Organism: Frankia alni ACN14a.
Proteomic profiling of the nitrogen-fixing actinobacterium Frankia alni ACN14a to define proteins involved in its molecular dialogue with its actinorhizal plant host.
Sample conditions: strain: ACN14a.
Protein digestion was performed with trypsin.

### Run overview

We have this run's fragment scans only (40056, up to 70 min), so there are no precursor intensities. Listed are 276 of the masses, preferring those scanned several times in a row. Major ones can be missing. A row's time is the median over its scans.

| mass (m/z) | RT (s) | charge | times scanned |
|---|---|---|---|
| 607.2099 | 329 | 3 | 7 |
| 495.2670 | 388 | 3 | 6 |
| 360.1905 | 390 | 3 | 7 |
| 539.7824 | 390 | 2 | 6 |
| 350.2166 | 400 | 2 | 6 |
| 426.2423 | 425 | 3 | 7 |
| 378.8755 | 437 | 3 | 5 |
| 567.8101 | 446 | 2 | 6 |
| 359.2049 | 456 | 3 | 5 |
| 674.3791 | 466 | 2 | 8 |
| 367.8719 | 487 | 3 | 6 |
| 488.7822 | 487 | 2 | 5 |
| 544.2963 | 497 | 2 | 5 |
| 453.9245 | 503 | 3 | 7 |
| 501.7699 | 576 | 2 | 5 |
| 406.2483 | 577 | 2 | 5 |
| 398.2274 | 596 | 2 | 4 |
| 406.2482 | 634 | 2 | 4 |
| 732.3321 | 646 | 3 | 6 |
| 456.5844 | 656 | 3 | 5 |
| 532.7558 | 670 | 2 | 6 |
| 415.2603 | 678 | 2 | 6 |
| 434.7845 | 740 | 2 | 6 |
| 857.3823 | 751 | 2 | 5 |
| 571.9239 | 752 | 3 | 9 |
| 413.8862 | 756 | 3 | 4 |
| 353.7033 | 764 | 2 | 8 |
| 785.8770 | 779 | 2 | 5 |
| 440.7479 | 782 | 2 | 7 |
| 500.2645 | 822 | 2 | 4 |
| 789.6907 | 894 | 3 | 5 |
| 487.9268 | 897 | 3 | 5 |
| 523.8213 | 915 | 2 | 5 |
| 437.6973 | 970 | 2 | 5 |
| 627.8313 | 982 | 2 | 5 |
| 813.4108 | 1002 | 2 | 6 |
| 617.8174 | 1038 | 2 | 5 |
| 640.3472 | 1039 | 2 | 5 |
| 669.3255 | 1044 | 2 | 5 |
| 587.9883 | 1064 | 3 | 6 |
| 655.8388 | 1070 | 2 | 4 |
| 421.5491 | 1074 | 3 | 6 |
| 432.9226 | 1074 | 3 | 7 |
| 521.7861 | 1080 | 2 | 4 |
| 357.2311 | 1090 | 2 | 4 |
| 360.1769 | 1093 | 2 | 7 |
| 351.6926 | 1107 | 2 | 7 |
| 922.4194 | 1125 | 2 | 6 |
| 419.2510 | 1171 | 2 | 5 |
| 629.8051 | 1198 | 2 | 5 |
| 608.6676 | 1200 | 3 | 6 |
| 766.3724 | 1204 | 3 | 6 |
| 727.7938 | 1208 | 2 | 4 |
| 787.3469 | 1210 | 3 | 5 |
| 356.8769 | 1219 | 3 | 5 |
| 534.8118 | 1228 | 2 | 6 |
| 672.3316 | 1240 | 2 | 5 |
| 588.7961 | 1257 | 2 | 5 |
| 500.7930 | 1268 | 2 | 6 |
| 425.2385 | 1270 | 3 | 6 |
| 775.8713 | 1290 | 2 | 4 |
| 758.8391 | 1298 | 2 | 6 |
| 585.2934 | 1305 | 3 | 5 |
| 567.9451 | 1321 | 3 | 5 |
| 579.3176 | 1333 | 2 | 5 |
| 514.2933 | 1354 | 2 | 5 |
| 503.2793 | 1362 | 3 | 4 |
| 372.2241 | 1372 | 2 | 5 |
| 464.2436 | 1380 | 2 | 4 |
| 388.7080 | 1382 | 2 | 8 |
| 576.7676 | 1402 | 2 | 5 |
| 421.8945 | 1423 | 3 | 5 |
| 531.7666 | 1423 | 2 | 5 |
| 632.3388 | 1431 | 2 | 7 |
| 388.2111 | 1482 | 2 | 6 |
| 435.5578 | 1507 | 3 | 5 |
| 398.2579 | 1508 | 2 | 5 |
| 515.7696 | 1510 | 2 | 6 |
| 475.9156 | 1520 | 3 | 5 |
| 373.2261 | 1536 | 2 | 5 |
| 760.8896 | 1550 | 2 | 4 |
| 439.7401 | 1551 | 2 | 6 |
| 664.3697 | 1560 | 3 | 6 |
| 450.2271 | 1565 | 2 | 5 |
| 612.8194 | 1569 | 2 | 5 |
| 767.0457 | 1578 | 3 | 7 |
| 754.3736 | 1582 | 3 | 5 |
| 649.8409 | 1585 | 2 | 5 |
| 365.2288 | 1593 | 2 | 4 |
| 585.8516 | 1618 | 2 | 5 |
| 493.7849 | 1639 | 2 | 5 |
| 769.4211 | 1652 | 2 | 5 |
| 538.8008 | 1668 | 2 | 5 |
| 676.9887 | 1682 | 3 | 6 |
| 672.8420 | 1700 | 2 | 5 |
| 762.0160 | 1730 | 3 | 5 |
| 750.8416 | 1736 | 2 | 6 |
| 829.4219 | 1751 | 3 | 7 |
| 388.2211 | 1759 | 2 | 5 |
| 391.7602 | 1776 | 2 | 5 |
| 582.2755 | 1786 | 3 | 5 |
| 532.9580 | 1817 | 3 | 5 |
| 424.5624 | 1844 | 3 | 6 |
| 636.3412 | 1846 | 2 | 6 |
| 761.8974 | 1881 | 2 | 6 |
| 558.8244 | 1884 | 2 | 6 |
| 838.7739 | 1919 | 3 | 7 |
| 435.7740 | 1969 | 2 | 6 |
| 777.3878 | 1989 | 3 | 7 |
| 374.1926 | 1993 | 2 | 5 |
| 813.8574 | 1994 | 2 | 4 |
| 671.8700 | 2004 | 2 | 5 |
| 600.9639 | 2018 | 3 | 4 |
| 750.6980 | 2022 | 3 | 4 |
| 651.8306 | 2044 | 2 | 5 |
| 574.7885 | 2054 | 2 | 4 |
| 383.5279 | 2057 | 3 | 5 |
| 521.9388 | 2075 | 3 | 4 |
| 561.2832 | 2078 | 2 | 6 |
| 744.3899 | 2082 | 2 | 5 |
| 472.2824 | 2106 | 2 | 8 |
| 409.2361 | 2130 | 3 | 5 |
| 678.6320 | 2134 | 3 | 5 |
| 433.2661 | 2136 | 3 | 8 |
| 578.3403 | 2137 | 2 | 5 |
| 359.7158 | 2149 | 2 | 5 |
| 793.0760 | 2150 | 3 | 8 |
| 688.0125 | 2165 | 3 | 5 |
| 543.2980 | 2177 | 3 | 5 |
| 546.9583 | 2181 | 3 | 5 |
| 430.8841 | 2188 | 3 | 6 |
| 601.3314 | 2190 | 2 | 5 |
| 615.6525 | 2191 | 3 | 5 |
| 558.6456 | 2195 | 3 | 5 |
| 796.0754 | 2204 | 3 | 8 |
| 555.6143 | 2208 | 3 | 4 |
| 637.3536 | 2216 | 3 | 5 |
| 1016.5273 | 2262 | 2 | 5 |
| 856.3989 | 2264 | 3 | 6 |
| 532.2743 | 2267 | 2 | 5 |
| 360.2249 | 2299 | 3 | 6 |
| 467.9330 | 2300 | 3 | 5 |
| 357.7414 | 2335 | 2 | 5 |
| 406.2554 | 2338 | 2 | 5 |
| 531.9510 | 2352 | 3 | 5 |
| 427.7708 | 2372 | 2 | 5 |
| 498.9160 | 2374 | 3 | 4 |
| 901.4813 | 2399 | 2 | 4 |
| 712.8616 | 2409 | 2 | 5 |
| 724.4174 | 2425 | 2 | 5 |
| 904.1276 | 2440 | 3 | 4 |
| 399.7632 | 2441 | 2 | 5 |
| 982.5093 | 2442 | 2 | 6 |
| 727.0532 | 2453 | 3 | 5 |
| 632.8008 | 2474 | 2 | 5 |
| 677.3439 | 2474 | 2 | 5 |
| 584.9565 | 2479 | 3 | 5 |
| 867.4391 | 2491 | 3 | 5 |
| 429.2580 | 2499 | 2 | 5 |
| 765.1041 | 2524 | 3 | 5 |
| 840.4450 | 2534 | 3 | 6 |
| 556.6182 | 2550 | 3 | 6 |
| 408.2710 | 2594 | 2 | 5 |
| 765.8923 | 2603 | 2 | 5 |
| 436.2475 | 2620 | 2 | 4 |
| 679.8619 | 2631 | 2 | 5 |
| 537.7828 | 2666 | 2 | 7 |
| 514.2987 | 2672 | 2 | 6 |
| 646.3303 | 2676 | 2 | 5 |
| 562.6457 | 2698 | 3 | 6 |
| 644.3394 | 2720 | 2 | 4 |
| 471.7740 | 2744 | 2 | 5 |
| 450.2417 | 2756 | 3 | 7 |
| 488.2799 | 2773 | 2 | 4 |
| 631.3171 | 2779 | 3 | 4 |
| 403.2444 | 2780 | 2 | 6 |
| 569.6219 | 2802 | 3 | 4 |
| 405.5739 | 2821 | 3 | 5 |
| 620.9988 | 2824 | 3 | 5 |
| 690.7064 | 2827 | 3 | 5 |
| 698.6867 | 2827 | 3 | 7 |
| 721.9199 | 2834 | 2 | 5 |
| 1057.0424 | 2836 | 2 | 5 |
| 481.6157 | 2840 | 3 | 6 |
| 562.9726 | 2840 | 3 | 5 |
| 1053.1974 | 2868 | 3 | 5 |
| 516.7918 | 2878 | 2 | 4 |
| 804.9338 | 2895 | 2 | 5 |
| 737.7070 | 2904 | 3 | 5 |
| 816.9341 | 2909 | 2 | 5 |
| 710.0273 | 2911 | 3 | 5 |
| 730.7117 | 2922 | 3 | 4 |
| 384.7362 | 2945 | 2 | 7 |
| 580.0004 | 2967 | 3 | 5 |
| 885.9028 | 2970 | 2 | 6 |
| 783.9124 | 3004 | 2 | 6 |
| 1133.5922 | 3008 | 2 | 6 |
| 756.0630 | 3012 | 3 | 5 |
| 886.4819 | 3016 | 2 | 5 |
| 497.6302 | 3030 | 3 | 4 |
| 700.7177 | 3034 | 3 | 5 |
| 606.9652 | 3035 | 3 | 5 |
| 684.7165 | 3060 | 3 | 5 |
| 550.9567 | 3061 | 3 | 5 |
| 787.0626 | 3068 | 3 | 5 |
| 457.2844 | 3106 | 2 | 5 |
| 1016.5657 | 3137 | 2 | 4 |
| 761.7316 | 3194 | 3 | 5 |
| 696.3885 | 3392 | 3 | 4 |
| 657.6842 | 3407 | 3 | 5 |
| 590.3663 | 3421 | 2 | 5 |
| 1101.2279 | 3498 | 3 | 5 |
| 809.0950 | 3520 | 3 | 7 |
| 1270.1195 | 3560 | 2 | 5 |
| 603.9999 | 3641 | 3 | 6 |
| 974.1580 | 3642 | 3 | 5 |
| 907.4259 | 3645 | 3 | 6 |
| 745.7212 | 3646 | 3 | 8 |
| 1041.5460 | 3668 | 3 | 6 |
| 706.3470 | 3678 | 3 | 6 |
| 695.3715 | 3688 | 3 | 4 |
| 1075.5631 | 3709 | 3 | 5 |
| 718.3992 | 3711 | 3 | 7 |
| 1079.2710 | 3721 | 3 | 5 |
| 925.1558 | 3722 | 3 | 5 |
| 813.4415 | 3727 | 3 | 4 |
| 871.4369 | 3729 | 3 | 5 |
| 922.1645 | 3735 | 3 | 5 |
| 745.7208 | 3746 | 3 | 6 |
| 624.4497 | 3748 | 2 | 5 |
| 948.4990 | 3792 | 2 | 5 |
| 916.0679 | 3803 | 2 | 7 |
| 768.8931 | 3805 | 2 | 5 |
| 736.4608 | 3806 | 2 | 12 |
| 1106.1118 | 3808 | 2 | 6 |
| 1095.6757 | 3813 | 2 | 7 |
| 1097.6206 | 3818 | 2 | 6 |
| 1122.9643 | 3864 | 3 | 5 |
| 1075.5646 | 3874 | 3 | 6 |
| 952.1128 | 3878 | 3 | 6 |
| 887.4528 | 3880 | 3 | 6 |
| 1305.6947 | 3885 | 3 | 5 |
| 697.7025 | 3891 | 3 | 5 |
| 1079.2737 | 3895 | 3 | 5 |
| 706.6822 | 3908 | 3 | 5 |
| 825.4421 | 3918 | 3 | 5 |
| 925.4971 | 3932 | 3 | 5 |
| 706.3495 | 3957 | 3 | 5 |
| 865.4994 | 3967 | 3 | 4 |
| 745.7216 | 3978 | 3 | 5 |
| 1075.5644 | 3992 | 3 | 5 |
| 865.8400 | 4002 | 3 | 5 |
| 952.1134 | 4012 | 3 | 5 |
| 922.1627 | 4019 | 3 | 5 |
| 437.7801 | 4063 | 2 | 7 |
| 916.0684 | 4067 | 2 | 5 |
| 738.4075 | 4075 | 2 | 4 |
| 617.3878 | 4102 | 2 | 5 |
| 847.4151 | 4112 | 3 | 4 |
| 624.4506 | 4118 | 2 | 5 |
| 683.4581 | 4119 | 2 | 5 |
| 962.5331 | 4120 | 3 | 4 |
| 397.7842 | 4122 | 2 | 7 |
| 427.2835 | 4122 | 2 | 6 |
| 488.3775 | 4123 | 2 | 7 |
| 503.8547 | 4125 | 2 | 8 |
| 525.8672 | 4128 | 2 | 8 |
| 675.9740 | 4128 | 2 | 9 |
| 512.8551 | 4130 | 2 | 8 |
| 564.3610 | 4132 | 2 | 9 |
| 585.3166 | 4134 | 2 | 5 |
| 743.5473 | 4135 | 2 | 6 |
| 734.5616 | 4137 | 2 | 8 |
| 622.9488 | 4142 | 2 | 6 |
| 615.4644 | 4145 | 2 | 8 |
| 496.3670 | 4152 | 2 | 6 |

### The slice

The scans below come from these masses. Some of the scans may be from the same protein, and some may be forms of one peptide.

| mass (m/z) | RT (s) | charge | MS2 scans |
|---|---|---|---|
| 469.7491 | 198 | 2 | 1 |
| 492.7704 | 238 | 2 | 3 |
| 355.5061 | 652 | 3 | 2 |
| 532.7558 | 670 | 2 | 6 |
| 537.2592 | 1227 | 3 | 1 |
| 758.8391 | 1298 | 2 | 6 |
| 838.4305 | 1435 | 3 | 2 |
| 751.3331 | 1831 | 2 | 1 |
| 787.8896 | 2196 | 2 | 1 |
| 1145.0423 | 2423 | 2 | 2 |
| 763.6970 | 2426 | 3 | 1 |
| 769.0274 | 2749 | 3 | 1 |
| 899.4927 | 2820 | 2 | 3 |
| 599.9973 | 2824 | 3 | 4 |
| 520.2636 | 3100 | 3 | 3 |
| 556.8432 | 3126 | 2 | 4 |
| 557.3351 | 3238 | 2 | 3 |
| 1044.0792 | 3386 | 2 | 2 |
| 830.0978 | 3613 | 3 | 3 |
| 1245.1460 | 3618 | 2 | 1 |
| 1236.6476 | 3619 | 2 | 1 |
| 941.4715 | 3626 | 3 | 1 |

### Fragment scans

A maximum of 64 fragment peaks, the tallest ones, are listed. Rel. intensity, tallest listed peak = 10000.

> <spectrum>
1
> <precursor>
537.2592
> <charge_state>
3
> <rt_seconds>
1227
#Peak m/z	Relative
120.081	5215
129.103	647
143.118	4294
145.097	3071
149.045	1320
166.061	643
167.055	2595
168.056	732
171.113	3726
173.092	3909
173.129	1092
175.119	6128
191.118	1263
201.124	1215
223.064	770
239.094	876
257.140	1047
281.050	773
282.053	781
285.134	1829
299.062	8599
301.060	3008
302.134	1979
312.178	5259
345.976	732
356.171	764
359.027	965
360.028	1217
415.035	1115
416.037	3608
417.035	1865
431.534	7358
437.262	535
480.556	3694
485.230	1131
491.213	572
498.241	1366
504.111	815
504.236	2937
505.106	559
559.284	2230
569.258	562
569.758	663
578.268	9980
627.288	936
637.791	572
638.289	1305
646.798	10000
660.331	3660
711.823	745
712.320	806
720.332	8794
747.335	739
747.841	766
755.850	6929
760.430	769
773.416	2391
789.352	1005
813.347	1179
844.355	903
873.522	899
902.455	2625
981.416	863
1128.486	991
Candidate: VAFHWRGEEGEHR 0.99
From: Acetate--CoA ligase (acs, Q0RDF8)
Peak assignments:
646.798  y10 2+
578.268  y9 2+
720.332  y11 2+
431.534  y10 3+
755.850  y12 2+
175.119  y1
312.178  y2
120.081  imm(F)
143.118  a2
171.113  b2
480.556  y11 3+
504.236  y12 3+
285.134  FH internal
498.241  y4
638.289  y10-NH3 2+
813.347  y7
485.230  y8 2+
257.140  FH-CO internal
627.288  y5
712.320  y11-NH3 2+ 13C
747.841  y12-NH3 2+ 13C
356.171  AFH internal
711.823  y11-NH3 2+
747.335  y12-NH3 2+
569.758  y9-NH3 2+
637.791  y10-H2O 2+
569.258  y9-H2O 2+
Probable second peptide in the scan: TAELTGETPR (2+, m/z 537.78): b2 173.092, b3 302.134, y5 559.284, y6 660.331, y7 773.416, y8 902.455

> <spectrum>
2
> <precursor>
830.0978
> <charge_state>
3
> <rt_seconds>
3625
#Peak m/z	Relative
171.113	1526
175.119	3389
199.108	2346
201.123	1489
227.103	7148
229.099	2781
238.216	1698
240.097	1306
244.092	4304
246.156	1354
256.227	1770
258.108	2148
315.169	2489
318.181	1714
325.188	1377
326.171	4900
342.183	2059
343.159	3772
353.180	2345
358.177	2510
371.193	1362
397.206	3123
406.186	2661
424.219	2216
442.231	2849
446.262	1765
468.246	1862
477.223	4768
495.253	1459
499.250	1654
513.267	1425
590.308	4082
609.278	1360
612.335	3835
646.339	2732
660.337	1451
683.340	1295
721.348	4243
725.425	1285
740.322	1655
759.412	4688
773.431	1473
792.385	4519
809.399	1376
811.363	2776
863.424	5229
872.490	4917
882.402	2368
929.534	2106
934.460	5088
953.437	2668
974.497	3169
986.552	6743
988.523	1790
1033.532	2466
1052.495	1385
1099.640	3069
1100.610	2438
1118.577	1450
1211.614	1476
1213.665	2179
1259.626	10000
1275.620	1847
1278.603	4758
Candidate: AGDVVGIFLPM[Oxidation]IPEVAAAMLAC[Carbamidomethyl]AR 0.99
From: Acetate--CoA ligase (acs, Q0RDF8)
Peak assignments:
1259.626  y12
227.103  PE internal
863.424  y8
934.460  y9
872.490  b9
326.171  PEV internal
477.223  y4
759.412  b8
792.385  y7
244.092  b3
721.348  y6
590.308  y5
612.335  b7
343.159  b4
175.119  y1
397.206  PEVA internal
442.231  b5
406.186  y3
358.177  LPM[Oxidation] internal
315.169  a4
1033.532  y10
199.108  PE-CO internal
424.219  b5-H2O
468.246  PEVAA internal
318.181  GIF internal
499.250  b6
171.113  GI internal
246.156  y2
683.340  PM[Oxidation]IPEV internal
Probable second peptide in the scan: EQIASTASISAGDSAIGGLIAEALDK (3+, m/z 830.10): b2 258.108, b3 371.193, y4 446.262, y6 646.339, y9 929.534, y10 986.552, y11 1099.640

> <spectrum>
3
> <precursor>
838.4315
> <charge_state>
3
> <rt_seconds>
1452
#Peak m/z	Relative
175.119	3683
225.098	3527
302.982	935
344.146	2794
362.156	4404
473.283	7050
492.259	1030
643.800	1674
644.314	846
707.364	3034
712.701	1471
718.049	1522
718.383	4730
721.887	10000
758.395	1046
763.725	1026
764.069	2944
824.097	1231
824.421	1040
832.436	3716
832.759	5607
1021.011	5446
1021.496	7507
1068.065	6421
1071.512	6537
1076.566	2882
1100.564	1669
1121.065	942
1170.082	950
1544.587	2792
Candidate: SHHPPFRPDSVRPGGTVTDQAVR 0.90
From: Acetate--CoA ligase (acs, Q0RDF8)
Peak assignments:
721.887  y14 2+
473.283  y4
1071.512  b9
832.759  precursor-NH3 3+
1021.011  b19 2+
362.156  b3
175.119  y1
225.098  b2
707.364  b12 2+
1076.566  y20 2+
344.146  b3-H2O
1100.564  y11
718.049  y20 3+
1170.082  b22 2+

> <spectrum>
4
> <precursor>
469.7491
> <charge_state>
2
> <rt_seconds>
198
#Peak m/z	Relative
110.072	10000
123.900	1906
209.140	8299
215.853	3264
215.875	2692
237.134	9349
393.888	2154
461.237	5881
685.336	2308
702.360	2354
Candidate: HVEAGRGGR 0.60
From: Acetate--CoA ligase (acs, Q0RDF8), if the peptide is right
Peak assignments:
110.072  imm(H)
237.134  b2
209.140  a2
461.237  precursor-NH3 2+
702.360  y7
685.336  y7-NH3

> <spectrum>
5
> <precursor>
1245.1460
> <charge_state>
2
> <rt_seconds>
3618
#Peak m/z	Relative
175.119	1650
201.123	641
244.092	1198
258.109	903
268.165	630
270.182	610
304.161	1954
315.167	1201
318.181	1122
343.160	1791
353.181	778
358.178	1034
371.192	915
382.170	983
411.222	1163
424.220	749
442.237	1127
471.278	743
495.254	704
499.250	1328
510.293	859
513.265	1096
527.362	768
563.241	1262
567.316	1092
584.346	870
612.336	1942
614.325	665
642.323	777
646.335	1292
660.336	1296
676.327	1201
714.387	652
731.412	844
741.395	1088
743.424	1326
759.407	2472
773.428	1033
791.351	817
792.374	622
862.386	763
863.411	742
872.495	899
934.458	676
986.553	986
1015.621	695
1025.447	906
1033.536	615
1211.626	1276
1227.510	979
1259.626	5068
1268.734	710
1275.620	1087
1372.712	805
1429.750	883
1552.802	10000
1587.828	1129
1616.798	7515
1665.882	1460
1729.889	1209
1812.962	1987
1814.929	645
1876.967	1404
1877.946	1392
Candidate: AGDVVGIFLPM[Oxidation]IPEVAAAMLAC[Carbamidomethyl]AR via the M+1 peak 0.98
From: Acetate--CoA ligase (acs, Q0RDF8)
Peak assignments:
1552.802  y15-CH4SO
1616.798  y15
1259.626  y12
759.407  b8
1812.962  y17-CH4SO
612.336  b7
343.160  b4
175.119  y1
1665.882  y16-CH4SO
1876.967  y17
499.250  b6
1211.626  b12-H2O
1729.889  y16
315.167  a4
244.092  b3
442.237  b5
318.181  GIF internal
741.395  b8-H2O
358.178  LPM[Oxidation] internal
371.192  GDVV internal
872.495  b9
731.412  a8
1372.712  y13
424.220  b5-H2O
863.411  y8
934.458  y9
792.374  y7
1033.536  y10
270.182  VGI internal

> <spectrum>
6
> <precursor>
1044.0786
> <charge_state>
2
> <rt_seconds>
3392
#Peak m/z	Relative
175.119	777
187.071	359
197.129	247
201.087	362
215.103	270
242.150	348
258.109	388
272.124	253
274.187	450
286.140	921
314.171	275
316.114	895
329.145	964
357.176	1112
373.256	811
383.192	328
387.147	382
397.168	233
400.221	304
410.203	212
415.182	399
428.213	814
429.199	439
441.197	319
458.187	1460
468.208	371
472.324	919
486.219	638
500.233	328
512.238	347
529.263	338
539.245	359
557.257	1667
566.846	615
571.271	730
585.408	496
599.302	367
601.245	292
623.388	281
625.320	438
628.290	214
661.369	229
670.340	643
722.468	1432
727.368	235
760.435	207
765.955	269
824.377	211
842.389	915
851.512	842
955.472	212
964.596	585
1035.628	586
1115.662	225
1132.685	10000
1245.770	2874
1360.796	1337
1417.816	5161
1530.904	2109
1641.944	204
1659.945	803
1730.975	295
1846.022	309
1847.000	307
Candidate: AAVDAELGDLPALEHIVVVR 0.99
From: Acetate--CoA ligase (acs, Q0RDF8)
Peak assignments:
1132.685  y10
1417.816  y13
1245.770  y11
1530.904  y14
557.257  b6
722.468  y6
1360.796  y12
357.176  b4
286.140  AVD internal
472.324  y4
842.389  b9
316.114  DAE internal
851.512  y7
428.213  b5
373.256  y3
1659.945  y15
175.119  y1
670.340  b7
566.846  y10 2+
1035.628  y9
964.596  y8
585.408  y5
274.187  y2
429.199  DAEL internal
415.182  VDAE internal
201.087  AE internal
187.071  DA internal
539.245  b6-H2O
242.150  b3
529.263  a6
383.192  GDLP internal
1846.022  y17
400.221  a5
1730.975  y16
623.388  y11 2+
314.171  AEL internal
215.103  VD internal
765.955  y14 2+
727.368  b8
661.369  PALEHI internal
1115.662  y10-NH3
410.203  b5-H2O
955.472  b10
824.377  b9-H2O
1641.944  y15-H2O

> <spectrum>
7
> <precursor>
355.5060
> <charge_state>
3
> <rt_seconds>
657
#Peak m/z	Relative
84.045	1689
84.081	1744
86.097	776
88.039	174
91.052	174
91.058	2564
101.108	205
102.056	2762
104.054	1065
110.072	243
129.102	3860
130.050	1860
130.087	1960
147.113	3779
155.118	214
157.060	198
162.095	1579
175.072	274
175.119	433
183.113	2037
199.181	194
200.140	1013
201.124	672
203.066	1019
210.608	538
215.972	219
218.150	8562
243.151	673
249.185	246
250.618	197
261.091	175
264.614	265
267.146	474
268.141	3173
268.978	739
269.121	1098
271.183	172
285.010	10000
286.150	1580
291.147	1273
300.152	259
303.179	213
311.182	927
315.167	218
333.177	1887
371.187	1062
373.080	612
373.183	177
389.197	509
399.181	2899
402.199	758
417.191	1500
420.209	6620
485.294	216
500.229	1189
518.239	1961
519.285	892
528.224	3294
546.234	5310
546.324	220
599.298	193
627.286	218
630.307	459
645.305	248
Candidate: ERMEVSDAK 0.99
From: Acetate--CoA ligase (acs, Q0RDF8)
Peak assignments:
218.150  y2
420.209  y4
546.234  b4
129.102  y1-H2O
147.113  y1
528.224  b4-H2O
268.141  b2-H2O
399.181  b3-H2O
102.056  a1
518.239  a4
130.087  y1-NH3
333.177  y3
84.081  imm(K-NH3)
84.045  imm(E-H2O)
286.150  b2
417.191  b3
269.121  b2-NH3
104.054  imm(M)
203.066  SD internal
200.140  y2-H2O
402.199  y4-H2O
201.124  y2-NH3
210.608  y4 2+
389.197  a3
630.307  y6-H2O
175.072  SD-CO internal
264.614  b4-H2O 2+
645.305  b5
315.167  y3-H2O
627.286  b5-H2O
101.108  imm(K)
261.091  ME internal
88.039  imm(D)

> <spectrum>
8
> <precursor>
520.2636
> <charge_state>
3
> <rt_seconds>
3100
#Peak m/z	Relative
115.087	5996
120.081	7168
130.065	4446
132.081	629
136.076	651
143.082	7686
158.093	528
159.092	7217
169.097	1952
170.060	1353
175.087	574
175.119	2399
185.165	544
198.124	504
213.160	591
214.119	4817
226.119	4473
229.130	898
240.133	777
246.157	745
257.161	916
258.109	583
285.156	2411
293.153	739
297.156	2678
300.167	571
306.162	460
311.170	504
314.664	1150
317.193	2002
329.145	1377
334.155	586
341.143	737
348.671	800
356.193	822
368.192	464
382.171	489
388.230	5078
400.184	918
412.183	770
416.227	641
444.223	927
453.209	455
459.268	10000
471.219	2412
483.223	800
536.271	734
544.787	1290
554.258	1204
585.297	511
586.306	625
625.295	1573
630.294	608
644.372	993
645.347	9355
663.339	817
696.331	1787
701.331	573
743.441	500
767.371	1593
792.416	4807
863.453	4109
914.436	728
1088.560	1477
Candidate: AAAAADPQAFWAAAAR 0.99
From: Acetate--CoA ligase (acs, Q0RDF8)
Peak assignments:
459.268  y5
645.347  y6
143.082  b2
159.092  imm(W)
120.081  imm(F)
115.087  a2
388.230  y4
214.119  b3
792.416  y7
226.119  PQ internal
863.453  y8
297.156  PQA internal
471.219  b6
285.156  b4
175.119  y1
317.193  y3
696.331  b8
767.371  b9
1088.560  y10
329.145  AAAD internal
544.787  y10 2+
314.664  y6-NH3 2+
444.223  PQAF internal
257.161  a4
229.130  y2-NH3
356.193  b5
412.183  ADPQ internal
246.157  y2
536.271  y10-NH3 2+
914.436  b10
334.155  FW internal
258.109  AAD internal
300.167  y3-NH3
158.093  y1-NH3
198.124  PQ-CO internal
306.162  FW-CO internal
453.209  b6-H2O

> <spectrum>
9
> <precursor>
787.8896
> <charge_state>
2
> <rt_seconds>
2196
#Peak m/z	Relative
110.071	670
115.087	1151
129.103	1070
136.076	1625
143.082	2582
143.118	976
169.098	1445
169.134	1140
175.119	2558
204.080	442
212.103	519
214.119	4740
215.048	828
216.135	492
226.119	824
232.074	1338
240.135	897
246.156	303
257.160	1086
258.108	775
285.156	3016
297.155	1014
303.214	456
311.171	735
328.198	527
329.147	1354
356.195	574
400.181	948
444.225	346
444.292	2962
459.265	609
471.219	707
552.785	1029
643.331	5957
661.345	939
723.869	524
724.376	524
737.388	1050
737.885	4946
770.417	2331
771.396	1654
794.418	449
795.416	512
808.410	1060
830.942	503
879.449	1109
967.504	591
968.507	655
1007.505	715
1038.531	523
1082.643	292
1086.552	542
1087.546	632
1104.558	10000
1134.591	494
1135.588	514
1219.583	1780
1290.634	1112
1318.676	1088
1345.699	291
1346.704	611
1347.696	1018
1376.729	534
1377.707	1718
Relative to scan 8, this peptide measures about 16.00 Da heavier. Recurring here: that scan's b2, b3, b4, b5, b6, y1, y2 and y5. Shifted by that mass, divided by the ion's charge: scan 8's y6 to 661.345, y7 to 808.410, y8 to 879.449, y10 to 1104.558, y10 2+ to 552.785.
Candidate: AAAAADPQAFW[Oxidation]AAAAR 0.90
From: Acetate--CoA ligase (acs, Q0RDF8)
Peak assignments:
1104.558  y10
214.119  b3
285.156  b4
143.082  b2
175.119  y1
1219.583  y11
329.147  AAAD internal
115.087  a2
1290.634  y12
879.449  y8
257.160  a4
808.410  y7
552.785  y10 2+
297.155  PQA internal
661.345  y6
226.119  PQ internal
258.108  AAD internal
1007.505  y9
471.219  b6
1087.546  y10-NH3
459.265  y5
356.195  b5
328.198  a5
444.225  PQAF internal
246.156  y2

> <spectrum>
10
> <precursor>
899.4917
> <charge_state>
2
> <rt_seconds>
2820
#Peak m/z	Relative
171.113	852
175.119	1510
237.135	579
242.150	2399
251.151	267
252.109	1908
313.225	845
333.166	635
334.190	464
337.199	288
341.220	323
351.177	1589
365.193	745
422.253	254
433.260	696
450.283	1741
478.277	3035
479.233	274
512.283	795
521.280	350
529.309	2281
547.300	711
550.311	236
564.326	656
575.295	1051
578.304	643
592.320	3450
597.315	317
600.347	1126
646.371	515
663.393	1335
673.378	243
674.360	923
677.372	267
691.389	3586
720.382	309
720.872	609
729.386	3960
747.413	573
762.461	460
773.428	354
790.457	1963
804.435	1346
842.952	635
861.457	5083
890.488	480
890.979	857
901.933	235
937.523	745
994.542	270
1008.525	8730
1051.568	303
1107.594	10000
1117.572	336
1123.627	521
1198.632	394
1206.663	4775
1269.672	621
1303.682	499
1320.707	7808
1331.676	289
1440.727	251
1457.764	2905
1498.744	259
Candidate: IGAVHNVVFGGFAPSAVR 0.99
From: Acetate--CoA ligase (acs, Q0RDF8)
Peak assignments:
1107.594  y11
1008.525  y10
1320.707  y13
861.457  y9
1206.663  y12
729.386  y14 2+
691.389  b7
592.320  b6
478.277  b5
1457.764  y14
242.150  b3
529.309  y5
790.457  b8
252.109  HN internal
450.283  a5
351.177  VHN internal
175.119  y1
804.435  y8
663.393  a7
600.347  y6
575.295  b6-NH3
674.360  b7-NH3
890.979  precursor-NH3 2+
171.113  b2
313.225  a4
512.283  y5-NH3
365.193  GAVH internal
937.523  b9
564.326  a6
842.952  y17 2+
1269.672  b13
720.872  y14-NH3 2+
237.135  VH internal
747.413  y7
1303.682  y13-NH3
890.488  precursor-H2O 2+
762.461  a8
1198.632  b12
773.428  b8-NH3
341.220  b4
720.382  y14-H2O 2+
1051.568  b11
994.542  b10
1440.727  y14-NH3
673.378  b7-H2O

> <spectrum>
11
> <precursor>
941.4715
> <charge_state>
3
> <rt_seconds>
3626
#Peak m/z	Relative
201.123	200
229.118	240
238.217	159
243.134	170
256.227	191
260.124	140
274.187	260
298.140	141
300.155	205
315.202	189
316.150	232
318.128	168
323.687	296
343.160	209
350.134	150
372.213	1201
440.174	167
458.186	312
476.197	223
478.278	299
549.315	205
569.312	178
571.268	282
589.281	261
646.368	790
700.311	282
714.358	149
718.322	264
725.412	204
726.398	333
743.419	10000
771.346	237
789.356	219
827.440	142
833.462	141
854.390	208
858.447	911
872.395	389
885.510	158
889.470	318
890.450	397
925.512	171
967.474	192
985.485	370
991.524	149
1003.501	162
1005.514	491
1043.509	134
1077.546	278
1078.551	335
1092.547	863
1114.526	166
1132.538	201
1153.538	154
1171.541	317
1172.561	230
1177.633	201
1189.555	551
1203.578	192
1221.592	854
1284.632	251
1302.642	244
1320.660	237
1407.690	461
Candidate: SATTDLEATLEGLLSVESFDPPAGFVR 0.99
From: Acetate--CoA ligase (acs, Q0RDF8)
Peak assignments:
743.419  y7
372.213  y7 2+
858.447  y8
1092.547  y10
1221.592  y11
646.368  y6
1189.555  b12
1005.514  y9
1407.690  y13
872.395  b9-H2O
985.485  b10-H2O
726.398  y7-NH3
1171.541  b12-H2O
458.186  b5-H2O
478.278  y4
323.687  y6 2+
571.268  b6-H2O
700.311  b7-H2O
718.322  b7
589.281  b6
274.187  y2
1284.632  b13-H2O
1302.642  b13
229.118  DL internal
1320.660  y12
771.346  b8-H2O
316.150  SVE internal
476.197  b5
789.356  b8
343.160  b4-H2O
300.155  LEG internal
549.315  y5
1132.538  b11
201.123  LS internal
1203.578  y11-H2O
569.312  PPAGFV internal
243.134  LE internal
318.128  TTD internal
1114.526  b11-H2O
1003.501  b10
350.134  SFD internal
298.140  SVE-H2O internal
260.124  b3

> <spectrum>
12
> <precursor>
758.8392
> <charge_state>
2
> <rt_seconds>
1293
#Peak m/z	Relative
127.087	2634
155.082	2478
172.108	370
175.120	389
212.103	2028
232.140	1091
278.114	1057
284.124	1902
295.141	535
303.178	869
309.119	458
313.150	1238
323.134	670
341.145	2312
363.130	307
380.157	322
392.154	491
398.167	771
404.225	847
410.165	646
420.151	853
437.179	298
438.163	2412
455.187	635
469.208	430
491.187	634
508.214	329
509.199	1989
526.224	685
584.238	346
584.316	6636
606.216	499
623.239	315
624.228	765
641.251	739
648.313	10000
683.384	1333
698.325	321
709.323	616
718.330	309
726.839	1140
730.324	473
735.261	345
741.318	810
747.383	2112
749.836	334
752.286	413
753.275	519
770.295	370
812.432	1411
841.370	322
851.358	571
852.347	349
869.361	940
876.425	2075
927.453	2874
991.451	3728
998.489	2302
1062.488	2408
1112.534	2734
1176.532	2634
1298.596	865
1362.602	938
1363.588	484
Candidate: GPGENADEVPM[Oxidation]TAGR 0.99
From: Acetate--CoA ligase (acs, Q0RDF8)
Peak assignments:
648.313  y6
584.316  y6-CH4SO
991.451  y9
927.453  y9-CH4SO
1112.534  y11-CH4SO
127.087  a2
1176.532  y11
155.082  b2
438.163  b5-NH3
1062.488  y10
341.145  b4
998.489  y10-CH4SO
747.383  y7
876.425  y8
212.103  b3
509.199  b6-NH3
284.124  PGE internal
683.384  y7-CH4SO
313.150  a4
726.839  precursor-CH4SO 2+
232.140  y2
869.361  b9
1362.602  y13
303.178  y3
1298.596  y13-CH4SO
404.225  y4
398.167  PGEN internal
624.228  b7-NH3
641.251  b7
526.224  b6
323.134  b4-H2O
455.187  b5
851.358  b9-H2O
753.275  b8-NH3
730.324  y14 2+
469.208  PGENA internal
752.286  b8-H2O
175.120  y1
770.295  b8
749.836  precursor-H2O 2+
508.214  b6-H2O
841.370  a9
698.325  y14-CH4SO 2+
623.239  b7-H2O
437.179  b5-H2O

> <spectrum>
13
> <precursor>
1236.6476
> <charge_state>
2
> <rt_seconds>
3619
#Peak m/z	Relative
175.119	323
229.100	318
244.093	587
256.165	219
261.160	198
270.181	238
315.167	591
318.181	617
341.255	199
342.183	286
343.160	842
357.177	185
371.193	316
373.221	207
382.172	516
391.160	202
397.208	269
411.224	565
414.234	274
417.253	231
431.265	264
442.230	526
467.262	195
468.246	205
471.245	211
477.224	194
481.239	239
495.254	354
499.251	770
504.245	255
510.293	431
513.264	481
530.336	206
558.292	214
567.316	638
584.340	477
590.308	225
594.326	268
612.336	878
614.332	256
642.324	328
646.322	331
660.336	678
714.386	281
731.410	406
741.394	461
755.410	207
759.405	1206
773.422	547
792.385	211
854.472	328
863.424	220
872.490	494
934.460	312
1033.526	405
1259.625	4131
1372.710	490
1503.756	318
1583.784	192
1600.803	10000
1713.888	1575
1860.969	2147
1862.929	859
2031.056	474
Relative to scan 2, the neutral mass is about 15.99 Da lighter. Recurring here: scan 2's y1, y4, y5, y7, y8, y9, y10 and y12.
Candidate: AGDVVGIFLPMIPEVAAAMLAC[Carbamidomethyl]AR 0.99
From: Acetate--CoA ligase (acs, Q0RDF8)
Peak assignments:
1600.803  y15
1259.625  y12
1860.969  y17
1713.888  y16
759.405  b8
612.336  b7
343.160  b4
499.251  b6
318.181  GIF internal
315.167  a4
244.093  b3
442.230  b5
872.490  b9
1372.710  y13
584.340  a7
2031.056  y19
741.394  b8-H2O
731.410  a8
1033.526  y10
854.472  b9-H2O
175.119  y1
229.100  PM internal
1503.756  y14
371.193  GDVV internal
934.460  y9
342.183  LPM internal
414.234  a5
397.208  PEVA internal
594.326  b7-H2O
431.265  GIFL internal
481.239  b6-H2O
270.181  VGI internal
417.253  VGIF internal
590.308  y5
863.424  y8
256.165  VVG internal
792.385  y7
468.246  PEVAA internal
261.160  IF internal
477.224  y4
1583.784  y15-NH3

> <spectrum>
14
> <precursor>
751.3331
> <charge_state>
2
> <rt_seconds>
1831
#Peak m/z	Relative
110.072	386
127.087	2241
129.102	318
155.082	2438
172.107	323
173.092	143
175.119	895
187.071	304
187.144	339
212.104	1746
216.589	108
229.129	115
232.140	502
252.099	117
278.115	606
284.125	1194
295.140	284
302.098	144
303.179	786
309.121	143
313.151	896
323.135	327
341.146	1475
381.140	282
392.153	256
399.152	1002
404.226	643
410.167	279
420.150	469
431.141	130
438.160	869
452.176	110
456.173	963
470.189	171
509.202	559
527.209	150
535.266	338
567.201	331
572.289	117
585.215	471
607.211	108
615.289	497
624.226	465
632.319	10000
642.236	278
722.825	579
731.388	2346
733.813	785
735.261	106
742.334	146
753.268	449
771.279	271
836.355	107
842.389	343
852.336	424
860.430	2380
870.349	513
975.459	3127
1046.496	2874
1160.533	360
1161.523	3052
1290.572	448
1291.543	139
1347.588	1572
Compared with scan 12, this peptide measures about 15.01 Da lighter. Shared peaks include scan 12's b2, b3, b4, y1, y2, y3 and y4. Shifted by that mass, divided by the ion's charge: that scan's y11 to 1161.523, y13 to 1347.588, y14 2+ to 722.825.
Candidate: GPGEN[Deamidated]ADEVPMTAGR 0.99
From: Acetate--CoA ligase (acs, Q0RDF8)
Peak assignments:
632.319  y6
975.459  y9
1161.523  y11
1046.496  y10
155.082  b2
860.430  y8
731.388  y7
127.087  a2
212.104  b3
1347.588  y13
341.146  b4
284.125  PGE internal
399.152  PGEN[Deamidated] internal
456.173  b5
313.151  a4
175.119  y1
438.160  b5-H2O
303.179  y3
404.226  y4
722.825  y14 2+
509.202  b6-H2O
870.349  b9
232.140  y2
615.289  y6-NH3
585.215  PGEN[Deamidated]AD internal
624.226  b7-H2O
753.268  b8-H2O
1290.572  y12
852.336  b9-H2O
535.266  y5
323.135  b4-H2O
187.071  GE internal
642.236  b7
771.279  b8
470.189  PGEN[Deamidated]A internal
527.209  b6
742.334  precursor-H2O 2+
302.098  GEN[Deamidated] internal
173.092  TA internal
431.141  EN[Deamidated]AD internal

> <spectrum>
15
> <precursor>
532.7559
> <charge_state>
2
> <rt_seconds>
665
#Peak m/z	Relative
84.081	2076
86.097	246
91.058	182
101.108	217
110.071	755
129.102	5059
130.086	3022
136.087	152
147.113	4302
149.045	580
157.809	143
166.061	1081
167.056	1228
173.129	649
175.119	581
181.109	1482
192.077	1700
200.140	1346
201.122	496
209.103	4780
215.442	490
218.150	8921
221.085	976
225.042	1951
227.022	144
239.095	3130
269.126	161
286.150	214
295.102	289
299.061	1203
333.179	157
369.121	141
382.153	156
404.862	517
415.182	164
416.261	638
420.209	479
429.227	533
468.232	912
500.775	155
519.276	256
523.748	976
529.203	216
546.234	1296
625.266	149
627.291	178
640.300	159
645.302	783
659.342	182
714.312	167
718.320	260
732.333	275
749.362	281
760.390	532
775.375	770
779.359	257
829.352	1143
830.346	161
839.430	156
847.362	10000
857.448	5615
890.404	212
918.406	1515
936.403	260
Same neutral mass as scan 7, in a different charge state and at about the same time. Shared peaks include that scan's b2, b4, b5, y1, y2, y3 and y4.
Candidate: ERMEVSDAK 0.99
From: Acetate--CoA ligase (acs, Q0RDF8)
Peak assignments:
847.362  b7
218.150  y2
129.102  y1-H2O
147.113  y1
130.086  y1-NH3
84.081  imm(K-NH3)
918.406  b8
200.140  y2-H2O
546.234  b4
829.352  b7-H2O
523.748  precursor-H2O 2+
468.232  y8 2+
645.302  b5
201.122  y2-NH3
420.209  y4
732.333  b6
779.359  y7
519.276  y5
101.108  imm(K)
529.203  b4-NH3
286.150  b2
890.404  a8
627.291  b5-H2O
415.182  b7-H2O 2+
269.126  b2-NH3
333.179  y3

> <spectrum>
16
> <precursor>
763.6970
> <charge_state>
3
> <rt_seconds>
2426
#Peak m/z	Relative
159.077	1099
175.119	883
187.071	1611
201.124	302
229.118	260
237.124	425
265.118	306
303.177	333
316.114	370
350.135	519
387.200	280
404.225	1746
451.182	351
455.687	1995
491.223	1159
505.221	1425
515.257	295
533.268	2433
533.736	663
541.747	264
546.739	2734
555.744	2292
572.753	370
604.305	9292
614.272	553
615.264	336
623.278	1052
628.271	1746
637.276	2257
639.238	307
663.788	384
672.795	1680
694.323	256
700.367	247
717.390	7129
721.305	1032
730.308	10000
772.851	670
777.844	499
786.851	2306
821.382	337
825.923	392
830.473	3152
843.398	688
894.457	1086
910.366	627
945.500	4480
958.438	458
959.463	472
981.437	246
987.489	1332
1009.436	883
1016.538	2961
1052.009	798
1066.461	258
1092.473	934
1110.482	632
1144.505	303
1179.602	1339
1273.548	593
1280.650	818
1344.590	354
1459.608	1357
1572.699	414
Candidate: GEEGEHRDVTYADLLAETQR 0.99
From: Acetate--CoA ligase (acs, Q0RDF8)
Peak assignments:
730.308  b13 2+
604.305  y5
717.390  y6
945.500  y8
830.473  y7
1016.538  y9
546.739  b10-H2O 2+
533.268  y4
786.851  b14 2+
555.744  b10 2+
637.276  b11 2+
455.687  b8 2+
404.225  y3
628.271  b11-H2O 2+
672.795  b12 2+
187.071  b2
505.221  b9 2+
1459.608  b13
1179.602  y10
987.489  y17 2+
159.077  a2
894.457  y15 2+
721.305  b13-H2O 2+
1092.473  b10-H2O
175.119  y1
1009.436  b9
1280.650  y11
1052.009  y18 2+
843.398  b15 2+
1110.482  b10
910.366  b8
1273.548  b11
350.135  YAD internal
777.844  b14-H2O 2+
237.124  TY-CO internal
1572.699  b14
825.923  y14 2+
663.788  b12-H2O 2+
316.114  b3
1344.590  b12
451.182  TYAD internal
303.177  y2
639.238  b6
265.118  TY internal
201.124  VT internal
515.257  y4-H2O
387.200  y3-NH3
229.118  DL internal
700.367  y6-NH3
981.437  a9

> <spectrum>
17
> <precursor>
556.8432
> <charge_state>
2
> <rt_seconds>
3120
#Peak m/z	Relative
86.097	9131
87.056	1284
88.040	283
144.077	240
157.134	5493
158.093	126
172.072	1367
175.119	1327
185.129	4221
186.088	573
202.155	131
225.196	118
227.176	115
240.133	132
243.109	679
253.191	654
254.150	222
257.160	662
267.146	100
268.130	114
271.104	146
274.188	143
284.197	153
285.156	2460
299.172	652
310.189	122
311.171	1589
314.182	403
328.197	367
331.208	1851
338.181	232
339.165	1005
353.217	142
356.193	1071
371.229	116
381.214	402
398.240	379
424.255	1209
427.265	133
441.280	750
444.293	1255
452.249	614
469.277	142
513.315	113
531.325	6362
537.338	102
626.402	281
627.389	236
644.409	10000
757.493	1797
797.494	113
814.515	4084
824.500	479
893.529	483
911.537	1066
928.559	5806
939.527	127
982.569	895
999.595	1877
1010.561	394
Candidate: LANGLLSLGVR 0.99
From: Acetate--CoA ligase (acs, Q0RDF8)
Peak assignments:
644.409  y6
86.097  imm(L/I)
531.325  y5
928.559  y9
157.134  a2
185.129  b2
814.515  y8
285.156  NGL internal
999.595  y10
331.208  y3
757.493  y7
172.072  NG internal
175.119  y1
87.056  imm(N)
444.293  y4
356.193  b4
911.537  y9-NH3
339.165  b4-NH3
982.569  y10-NH3
441.280  a5
243.109  ANG internal
257.160  y2-NH3
299.172  b3
452.249  b5-NH3
186.088  AN internal
314.182  y3-NH3
398.240  NGLL internal
328.197  a4
626.402  y6-H2O
144.077  NG-CO internal
627.389  y6-NH3
338.181  b4-H2O
284.197  GLL internal
274.188  y2
469.277  b5
427.265  y4-NH3
158.093  y1-NH3
371.229  GLLS internal
227.176  LL internal
797.494  y8-NH3
513.315  y5-H2O

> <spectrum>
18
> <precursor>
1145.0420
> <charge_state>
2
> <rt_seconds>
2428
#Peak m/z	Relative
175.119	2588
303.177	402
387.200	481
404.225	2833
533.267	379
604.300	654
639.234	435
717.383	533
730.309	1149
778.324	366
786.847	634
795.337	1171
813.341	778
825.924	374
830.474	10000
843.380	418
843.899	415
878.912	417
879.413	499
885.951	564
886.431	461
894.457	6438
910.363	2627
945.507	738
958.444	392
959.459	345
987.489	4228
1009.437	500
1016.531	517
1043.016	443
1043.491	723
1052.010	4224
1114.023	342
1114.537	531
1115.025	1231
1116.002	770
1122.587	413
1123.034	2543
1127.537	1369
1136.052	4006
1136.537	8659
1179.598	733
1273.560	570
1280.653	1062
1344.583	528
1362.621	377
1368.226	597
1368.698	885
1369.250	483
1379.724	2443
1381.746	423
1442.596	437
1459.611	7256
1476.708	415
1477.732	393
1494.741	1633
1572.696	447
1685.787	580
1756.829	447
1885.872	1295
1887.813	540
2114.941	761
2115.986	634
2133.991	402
Same neutral mass as scan 16, at another charge and at about the same time. The peaks in common include that scan's y8, y9, y10, y11, y14 2+, y15 2+, y17 2+ and y18 2+.
Candidate: GEEGEHRDVTYADLLAETQR 0.99
From: Acetate--CoA ligase (acs, Q0RDF8)
Peak assignments:
830.474  y7
1136.537  precursor-NH3 2+
1459.611  b13
894.457  y15 2+
987.489  y17 2+
1052.010  y18 2+
1136.052  precursor-H2O 2+
404.225  y3
910.363  b8
175.119  y1
1379.724  y12
1494.741  y13
1885.872  b17
795.337  b7
730.309  b13 2+
1280.653  y11
2114.941  b19
945.507  y8
1179.598  y10
1043.491  y18-NH3 2+
604.300  y5
786.847  b14 2+
1685.787  b15
1273.560  b11
885.951  y15-NH3 2+
717.383  y6
1344.583  b12
1016.531  y9
1009.437  b9
879.413  b16 2+ 13C
387.200  y3-NH3
1756.829  b16
1572.696  b14
1043.016  y18-H2O 2+
1442.596  b13-NH3
639.234  b6
843.380  b15 2+
878.912  b16 2+
1476.708  y13-H2O
303.177  y2
1477.732  y13-NH3
533.267  y4
825.924  y14 2+
778.324  b7-NH3

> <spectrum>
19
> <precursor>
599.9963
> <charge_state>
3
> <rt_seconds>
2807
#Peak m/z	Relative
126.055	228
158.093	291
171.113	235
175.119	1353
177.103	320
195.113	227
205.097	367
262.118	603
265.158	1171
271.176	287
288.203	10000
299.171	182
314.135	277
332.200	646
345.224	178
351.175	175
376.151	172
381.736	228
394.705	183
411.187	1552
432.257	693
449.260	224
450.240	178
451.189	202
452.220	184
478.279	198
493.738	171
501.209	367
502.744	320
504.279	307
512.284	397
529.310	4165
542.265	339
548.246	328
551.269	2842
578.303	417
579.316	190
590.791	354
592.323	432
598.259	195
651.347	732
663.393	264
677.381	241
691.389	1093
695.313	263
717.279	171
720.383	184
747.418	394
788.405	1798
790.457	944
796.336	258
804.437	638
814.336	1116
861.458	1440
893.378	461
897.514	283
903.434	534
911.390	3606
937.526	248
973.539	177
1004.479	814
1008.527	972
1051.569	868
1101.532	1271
The same neutral mass as scan 10, at another charge and at about the same time. Shared peaks include scan 10's b9, b11, y1, y5, y7, y8, y9 and y10.
Candidate: IGAVHNVVFGGFAPSAVR 0.99
From: Acetate--CoA ligase (acs, Q0RDF8)
Peak assignments:
529.310  y5
861.458  y9
175.119  y1
265.158  y5 2+
691.389  b7
1008.527  y10
790.457  b8
1051.569  b11
432.257  y4
804.437  y8
262.118  FGG internal
592.323  b6
512.284  y5-NH3
747.418  y7
158.093  y1-NH3
663.393  a7
937.526  b9
171.113  b2
478.279  b5
720.383  y14-H2O 2+
345.224  y3
351.175  VHN internal

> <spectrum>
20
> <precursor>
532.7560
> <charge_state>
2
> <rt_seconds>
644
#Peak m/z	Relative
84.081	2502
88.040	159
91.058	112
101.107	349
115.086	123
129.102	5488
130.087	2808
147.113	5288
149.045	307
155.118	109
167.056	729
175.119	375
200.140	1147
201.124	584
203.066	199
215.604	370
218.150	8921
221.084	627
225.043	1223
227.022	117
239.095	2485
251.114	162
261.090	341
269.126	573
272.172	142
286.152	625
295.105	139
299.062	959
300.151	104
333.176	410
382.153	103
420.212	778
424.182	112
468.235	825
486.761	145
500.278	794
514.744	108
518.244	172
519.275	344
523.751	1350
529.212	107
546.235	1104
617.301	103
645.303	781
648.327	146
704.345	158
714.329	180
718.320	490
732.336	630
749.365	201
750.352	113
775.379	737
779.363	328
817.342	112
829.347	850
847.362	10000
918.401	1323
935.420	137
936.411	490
The same precursor as scan 15 and at about the same time. The peaks in common include that scan's b8, y1, y2, y3, y4, y5, y7 and y8 2+.
Candidate: ERMEVSDAK 0.99
From: Acetate--CoA ligase (acs, Q0RDF8)
Peak assignments:
847.362  b7
218.150  y2
129.102  y1-H2O
147.113  y1
130.087  y1-NH3
84.081  imm(K-NH3)
523.751  precursor-H2O 2+
918.401  b8
200.140  y2-H2O
546.235  b4
829.347  b7-H2O
468.235  y8 2+
645.303  b5
420.212  y4
732.336  b6
286.152  b2
201.124  y2-NH3
269.126  b2-NH3
333.176  y3
101.107  imm(K)
519.275  y5
261.090  ME internal
779.363  y7
203.066  SD internal
714.329  b6-H2O
88.040  imm(D)
704.345  a6
648.327  y6
424.182  b7 2+
529.212  b4-NH3

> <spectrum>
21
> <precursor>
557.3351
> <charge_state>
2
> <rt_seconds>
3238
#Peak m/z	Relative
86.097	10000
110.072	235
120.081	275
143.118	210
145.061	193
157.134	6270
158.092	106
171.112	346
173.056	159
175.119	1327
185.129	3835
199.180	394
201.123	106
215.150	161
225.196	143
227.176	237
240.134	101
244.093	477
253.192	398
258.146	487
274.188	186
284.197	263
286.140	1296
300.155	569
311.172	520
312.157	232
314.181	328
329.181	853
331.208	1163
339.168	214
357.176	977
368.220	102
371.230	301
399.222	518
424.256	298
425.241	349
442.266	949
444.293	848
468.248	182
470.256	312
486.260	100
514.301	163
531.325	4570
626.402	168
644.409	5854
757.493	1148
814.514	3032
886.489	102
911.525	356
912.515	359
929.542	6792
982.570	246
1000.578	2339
Compared with scan 17, this peptide measures about 0.98 Da heavier. Shared peaks include that scan's y1, y2, y3, y4, y5, y6, y7 and y8. Shifted by that mass: scan 17's b3 to 300.155, b4 to 357.176, b5 to 470.256, y9 to 929.542, y10 to 1000.578.
Candidate: LAN[Deamidated]GLLSLGVR 0.99
From: Acetate--CoA ligase (acs, Q0RDF8)
Peak assignments:
86.097  imm(L/I)
929.542  y9
157.134  a2
644.409  y6
531.325  y5
185.129  b2
814.514  y8
1000.578  y10
175.119  y1
286.140  N[Deamidated]GL internal
331.208  y3
757.493  y7
357.176  b4
442.266  a5
329.181  a4
444.293  y4
300.155  b3
399.222  N[Deamidated]GLL internal
258.146  SLG internal
244.093  AN[Deamidated]G internal
199.180  LL-CO internal
912.515  y9-NH3
911.525  y9-H2O
171.112  GL internal
314.181  y3-NH3
470.256  b5
371.230  GLLS internal
284.197  GLL internal
982.570  y10-H2O
227.176  LL internal
339.168  b4-H2O
143.118  GL-CO internal
145.061  N[Deamidated]G-CO internal
274.188  y2
626.402  y6-H2O
514.301  y5-NH3
173.056  N[Deamidated]G internal
158.092  y1-NH3
201.123  LS internal
240.134  SLG-H2O internal

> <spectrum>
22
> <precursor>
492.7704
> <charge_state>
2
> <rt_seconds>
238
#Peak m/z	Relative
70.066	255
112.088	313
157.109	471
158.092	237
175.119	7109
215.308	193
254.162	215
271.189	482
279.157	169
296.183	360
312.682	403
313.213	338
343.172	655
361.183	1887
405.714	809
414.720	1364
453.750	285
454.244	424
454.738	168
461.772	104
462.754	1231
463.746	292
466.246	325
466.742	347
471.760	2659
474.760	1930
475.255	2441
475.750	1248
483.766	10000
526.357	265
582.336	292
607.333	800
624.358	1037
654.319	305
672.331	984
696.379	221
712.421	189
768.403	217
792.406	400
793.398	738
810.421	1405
Candidate: RRPVDADR 0.98
From: Acetate--CoA ligase (acs, Q0RDF8)
Peak assignments:
483.766  precursor-H2O 2+
175.119  y1
361.183  y3
810.421  b7
414.720  y7 2+
624.358  b5
672.331  y6
405.714  b7 2+
607.333  b5-NH3
793.398  b7-NH3
343.172  y3-H2O
157.109  y1-H2O
312.682  b5 2+
792.406  b7-H2O
296.183  b2-NH3
313.213  b2
112.088  imm(R-NH3)
654.319  y6-H2O
70.066  imm(P)
158.092  y1-NH3
254.162  RP internal

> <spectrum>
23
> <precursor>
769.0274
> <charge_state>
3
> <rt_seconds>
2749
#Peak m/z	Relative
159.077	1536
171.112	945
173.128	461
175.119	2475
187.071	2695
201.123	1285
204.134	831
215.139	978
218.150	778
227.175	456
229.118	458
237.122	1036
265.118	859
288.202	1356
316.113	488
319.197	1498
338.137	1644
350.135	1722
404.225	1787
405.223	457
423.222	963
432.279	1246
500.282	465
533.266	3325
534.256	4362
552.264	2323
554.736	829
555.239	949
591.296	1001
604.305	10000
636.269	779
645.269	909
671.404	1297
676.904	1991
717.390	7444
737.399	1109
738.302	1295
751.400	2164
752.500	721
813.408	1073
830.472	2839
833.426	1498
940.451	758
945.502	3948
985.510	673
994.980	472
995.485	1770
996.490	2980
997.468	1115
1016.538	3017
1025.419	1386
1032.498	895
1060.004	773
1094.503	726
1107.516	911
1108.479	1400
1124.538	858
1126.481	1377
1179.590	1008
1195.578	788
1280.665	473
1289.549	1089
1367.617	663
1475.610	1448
Relative to scan 18, this peptide measures about 15.99 Da heavier. Recurring here: that scan's y4, y5, y6, y7, y8, y9, y10 and y11. Shifted by that mass, divided by the ion's charge: that scan's b9 to 1025.419, b11 to 1289.549, b13 to 1475.610, b13 2+ to 738.302, y17 2+ to 995.485.
Candidate: GEEGEH[Oxidation]RDVTYADLLAETQR 0.70
From: Acetate--CoA ligase (acs, Q0RDF8), if the peptide is right
Peak assignments:
604.305  y5
717.390  y6
945.502  y8
533.266  y4
1016.538  y9
830.472  y7
187.071  b2
175.119  y1
404.225  y3
995.485  y17 2+
350.135  YAD internal
159.077  a2
1475.610  b13
1108.479  b10-H2O
1025.419  b9
1126.481  b10
738.302  b13 2+
201.123  VT internal
1289.549  b11
237.122  TY-CO internal
1179.590  y10
555.239  b10-H2O 2+ 13C
645.269  b11 2+
265.118  TY internal
1124.538  y19 2+
554.736  b10-H2O 2+
636.269  b11-H2O 2+
1060.004  y18 2+
316.113  b3
1280.665  y11
173.128  VT-CO internal
229.118  DL internal
227.175  LL internal

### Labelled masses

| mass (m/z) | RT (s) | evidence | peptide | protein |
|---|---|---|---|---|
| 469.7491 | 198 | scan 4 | HVEAGRGGR (uncertain) | acs, if the peptide is right |
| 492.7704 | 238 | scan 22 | RRPVDADR | acs |
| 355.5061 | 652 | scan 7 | ERMEVSDAK | acs |
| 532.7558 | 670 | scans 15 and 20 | ERMEVSDAK | acs |
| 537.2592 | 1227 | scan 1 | VAFHWRGEEGEHR | acs |
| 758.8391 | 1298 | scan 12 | GPGENADEVPM[Oxidation]TAGR | acs |
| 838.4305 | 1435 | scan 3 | SHHPPFRPDSVRPGGTVTDQAVR | acs |
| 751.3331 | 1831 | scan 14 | GPGEN[Deamidated]ADEVPMTAGR | acs |
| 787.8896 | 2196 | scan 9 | AAAAADPQAFW[Oxidation]AAAAR | acs |
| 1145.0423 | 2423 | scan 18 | GEEGEHRDVTYADLLAETQR | acs |
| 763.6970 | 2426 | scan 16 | GEEGEHRDVTYADLLAETQR | acs |
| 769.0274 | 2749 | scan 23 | GEEGEH[Oxidation]RDVTYADLLAETQR (uncertain) | acs, if the peptide is right |
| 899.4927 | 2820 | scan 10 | IGAVHNVVFGGFAPSAVR | acs |
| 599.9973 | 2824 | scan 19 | IGAVHNVVFGGFAPSAVR | acs |
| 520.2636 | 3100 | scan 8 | AAAAADPQAFWAAAAR | acs |
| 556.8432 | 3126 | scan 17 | LANGLLSLGVR | acs |
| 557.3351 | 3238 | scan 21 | LAN[Deamidated]GLLSLGVR | acs |
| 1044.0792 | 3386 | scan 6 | AAVDAELGDLPALEHIVVVR | acs |
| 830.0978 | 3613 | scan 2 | AGDVVGIFLPM[Oxidation]IPEVAAAMLAC[Carbamidomethyl]AR | acs |
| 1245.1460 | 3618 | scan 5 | AGDVVGIFLPM[Oxidation]IPEVAAAMLAC[Carbamidomethyl]AR via the M+1 peak | acs |
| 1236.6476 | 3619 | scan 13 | AGDVVGIFLPMIPEVAAAMLAC[Carbamidomethyl]AR | acs |
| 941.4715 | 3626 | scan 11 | SATTDLEATLEGLLSVESFDPPAGFVR | acs |

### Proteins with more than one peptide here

- Scans 1, 2, 3, 5, 6, 7, 8, 9, 10, 11, 12, 13, 14, 15, 16, 17, 18, 19, 20, 21 and 22: 12 peptides of Acetate--CoA ligase (acs, Q0RDF8). These scans cover residues 2-24, 36-86, 134-221 and 240-274 of its 692 residues. Scans 4 and 23 may belong here too.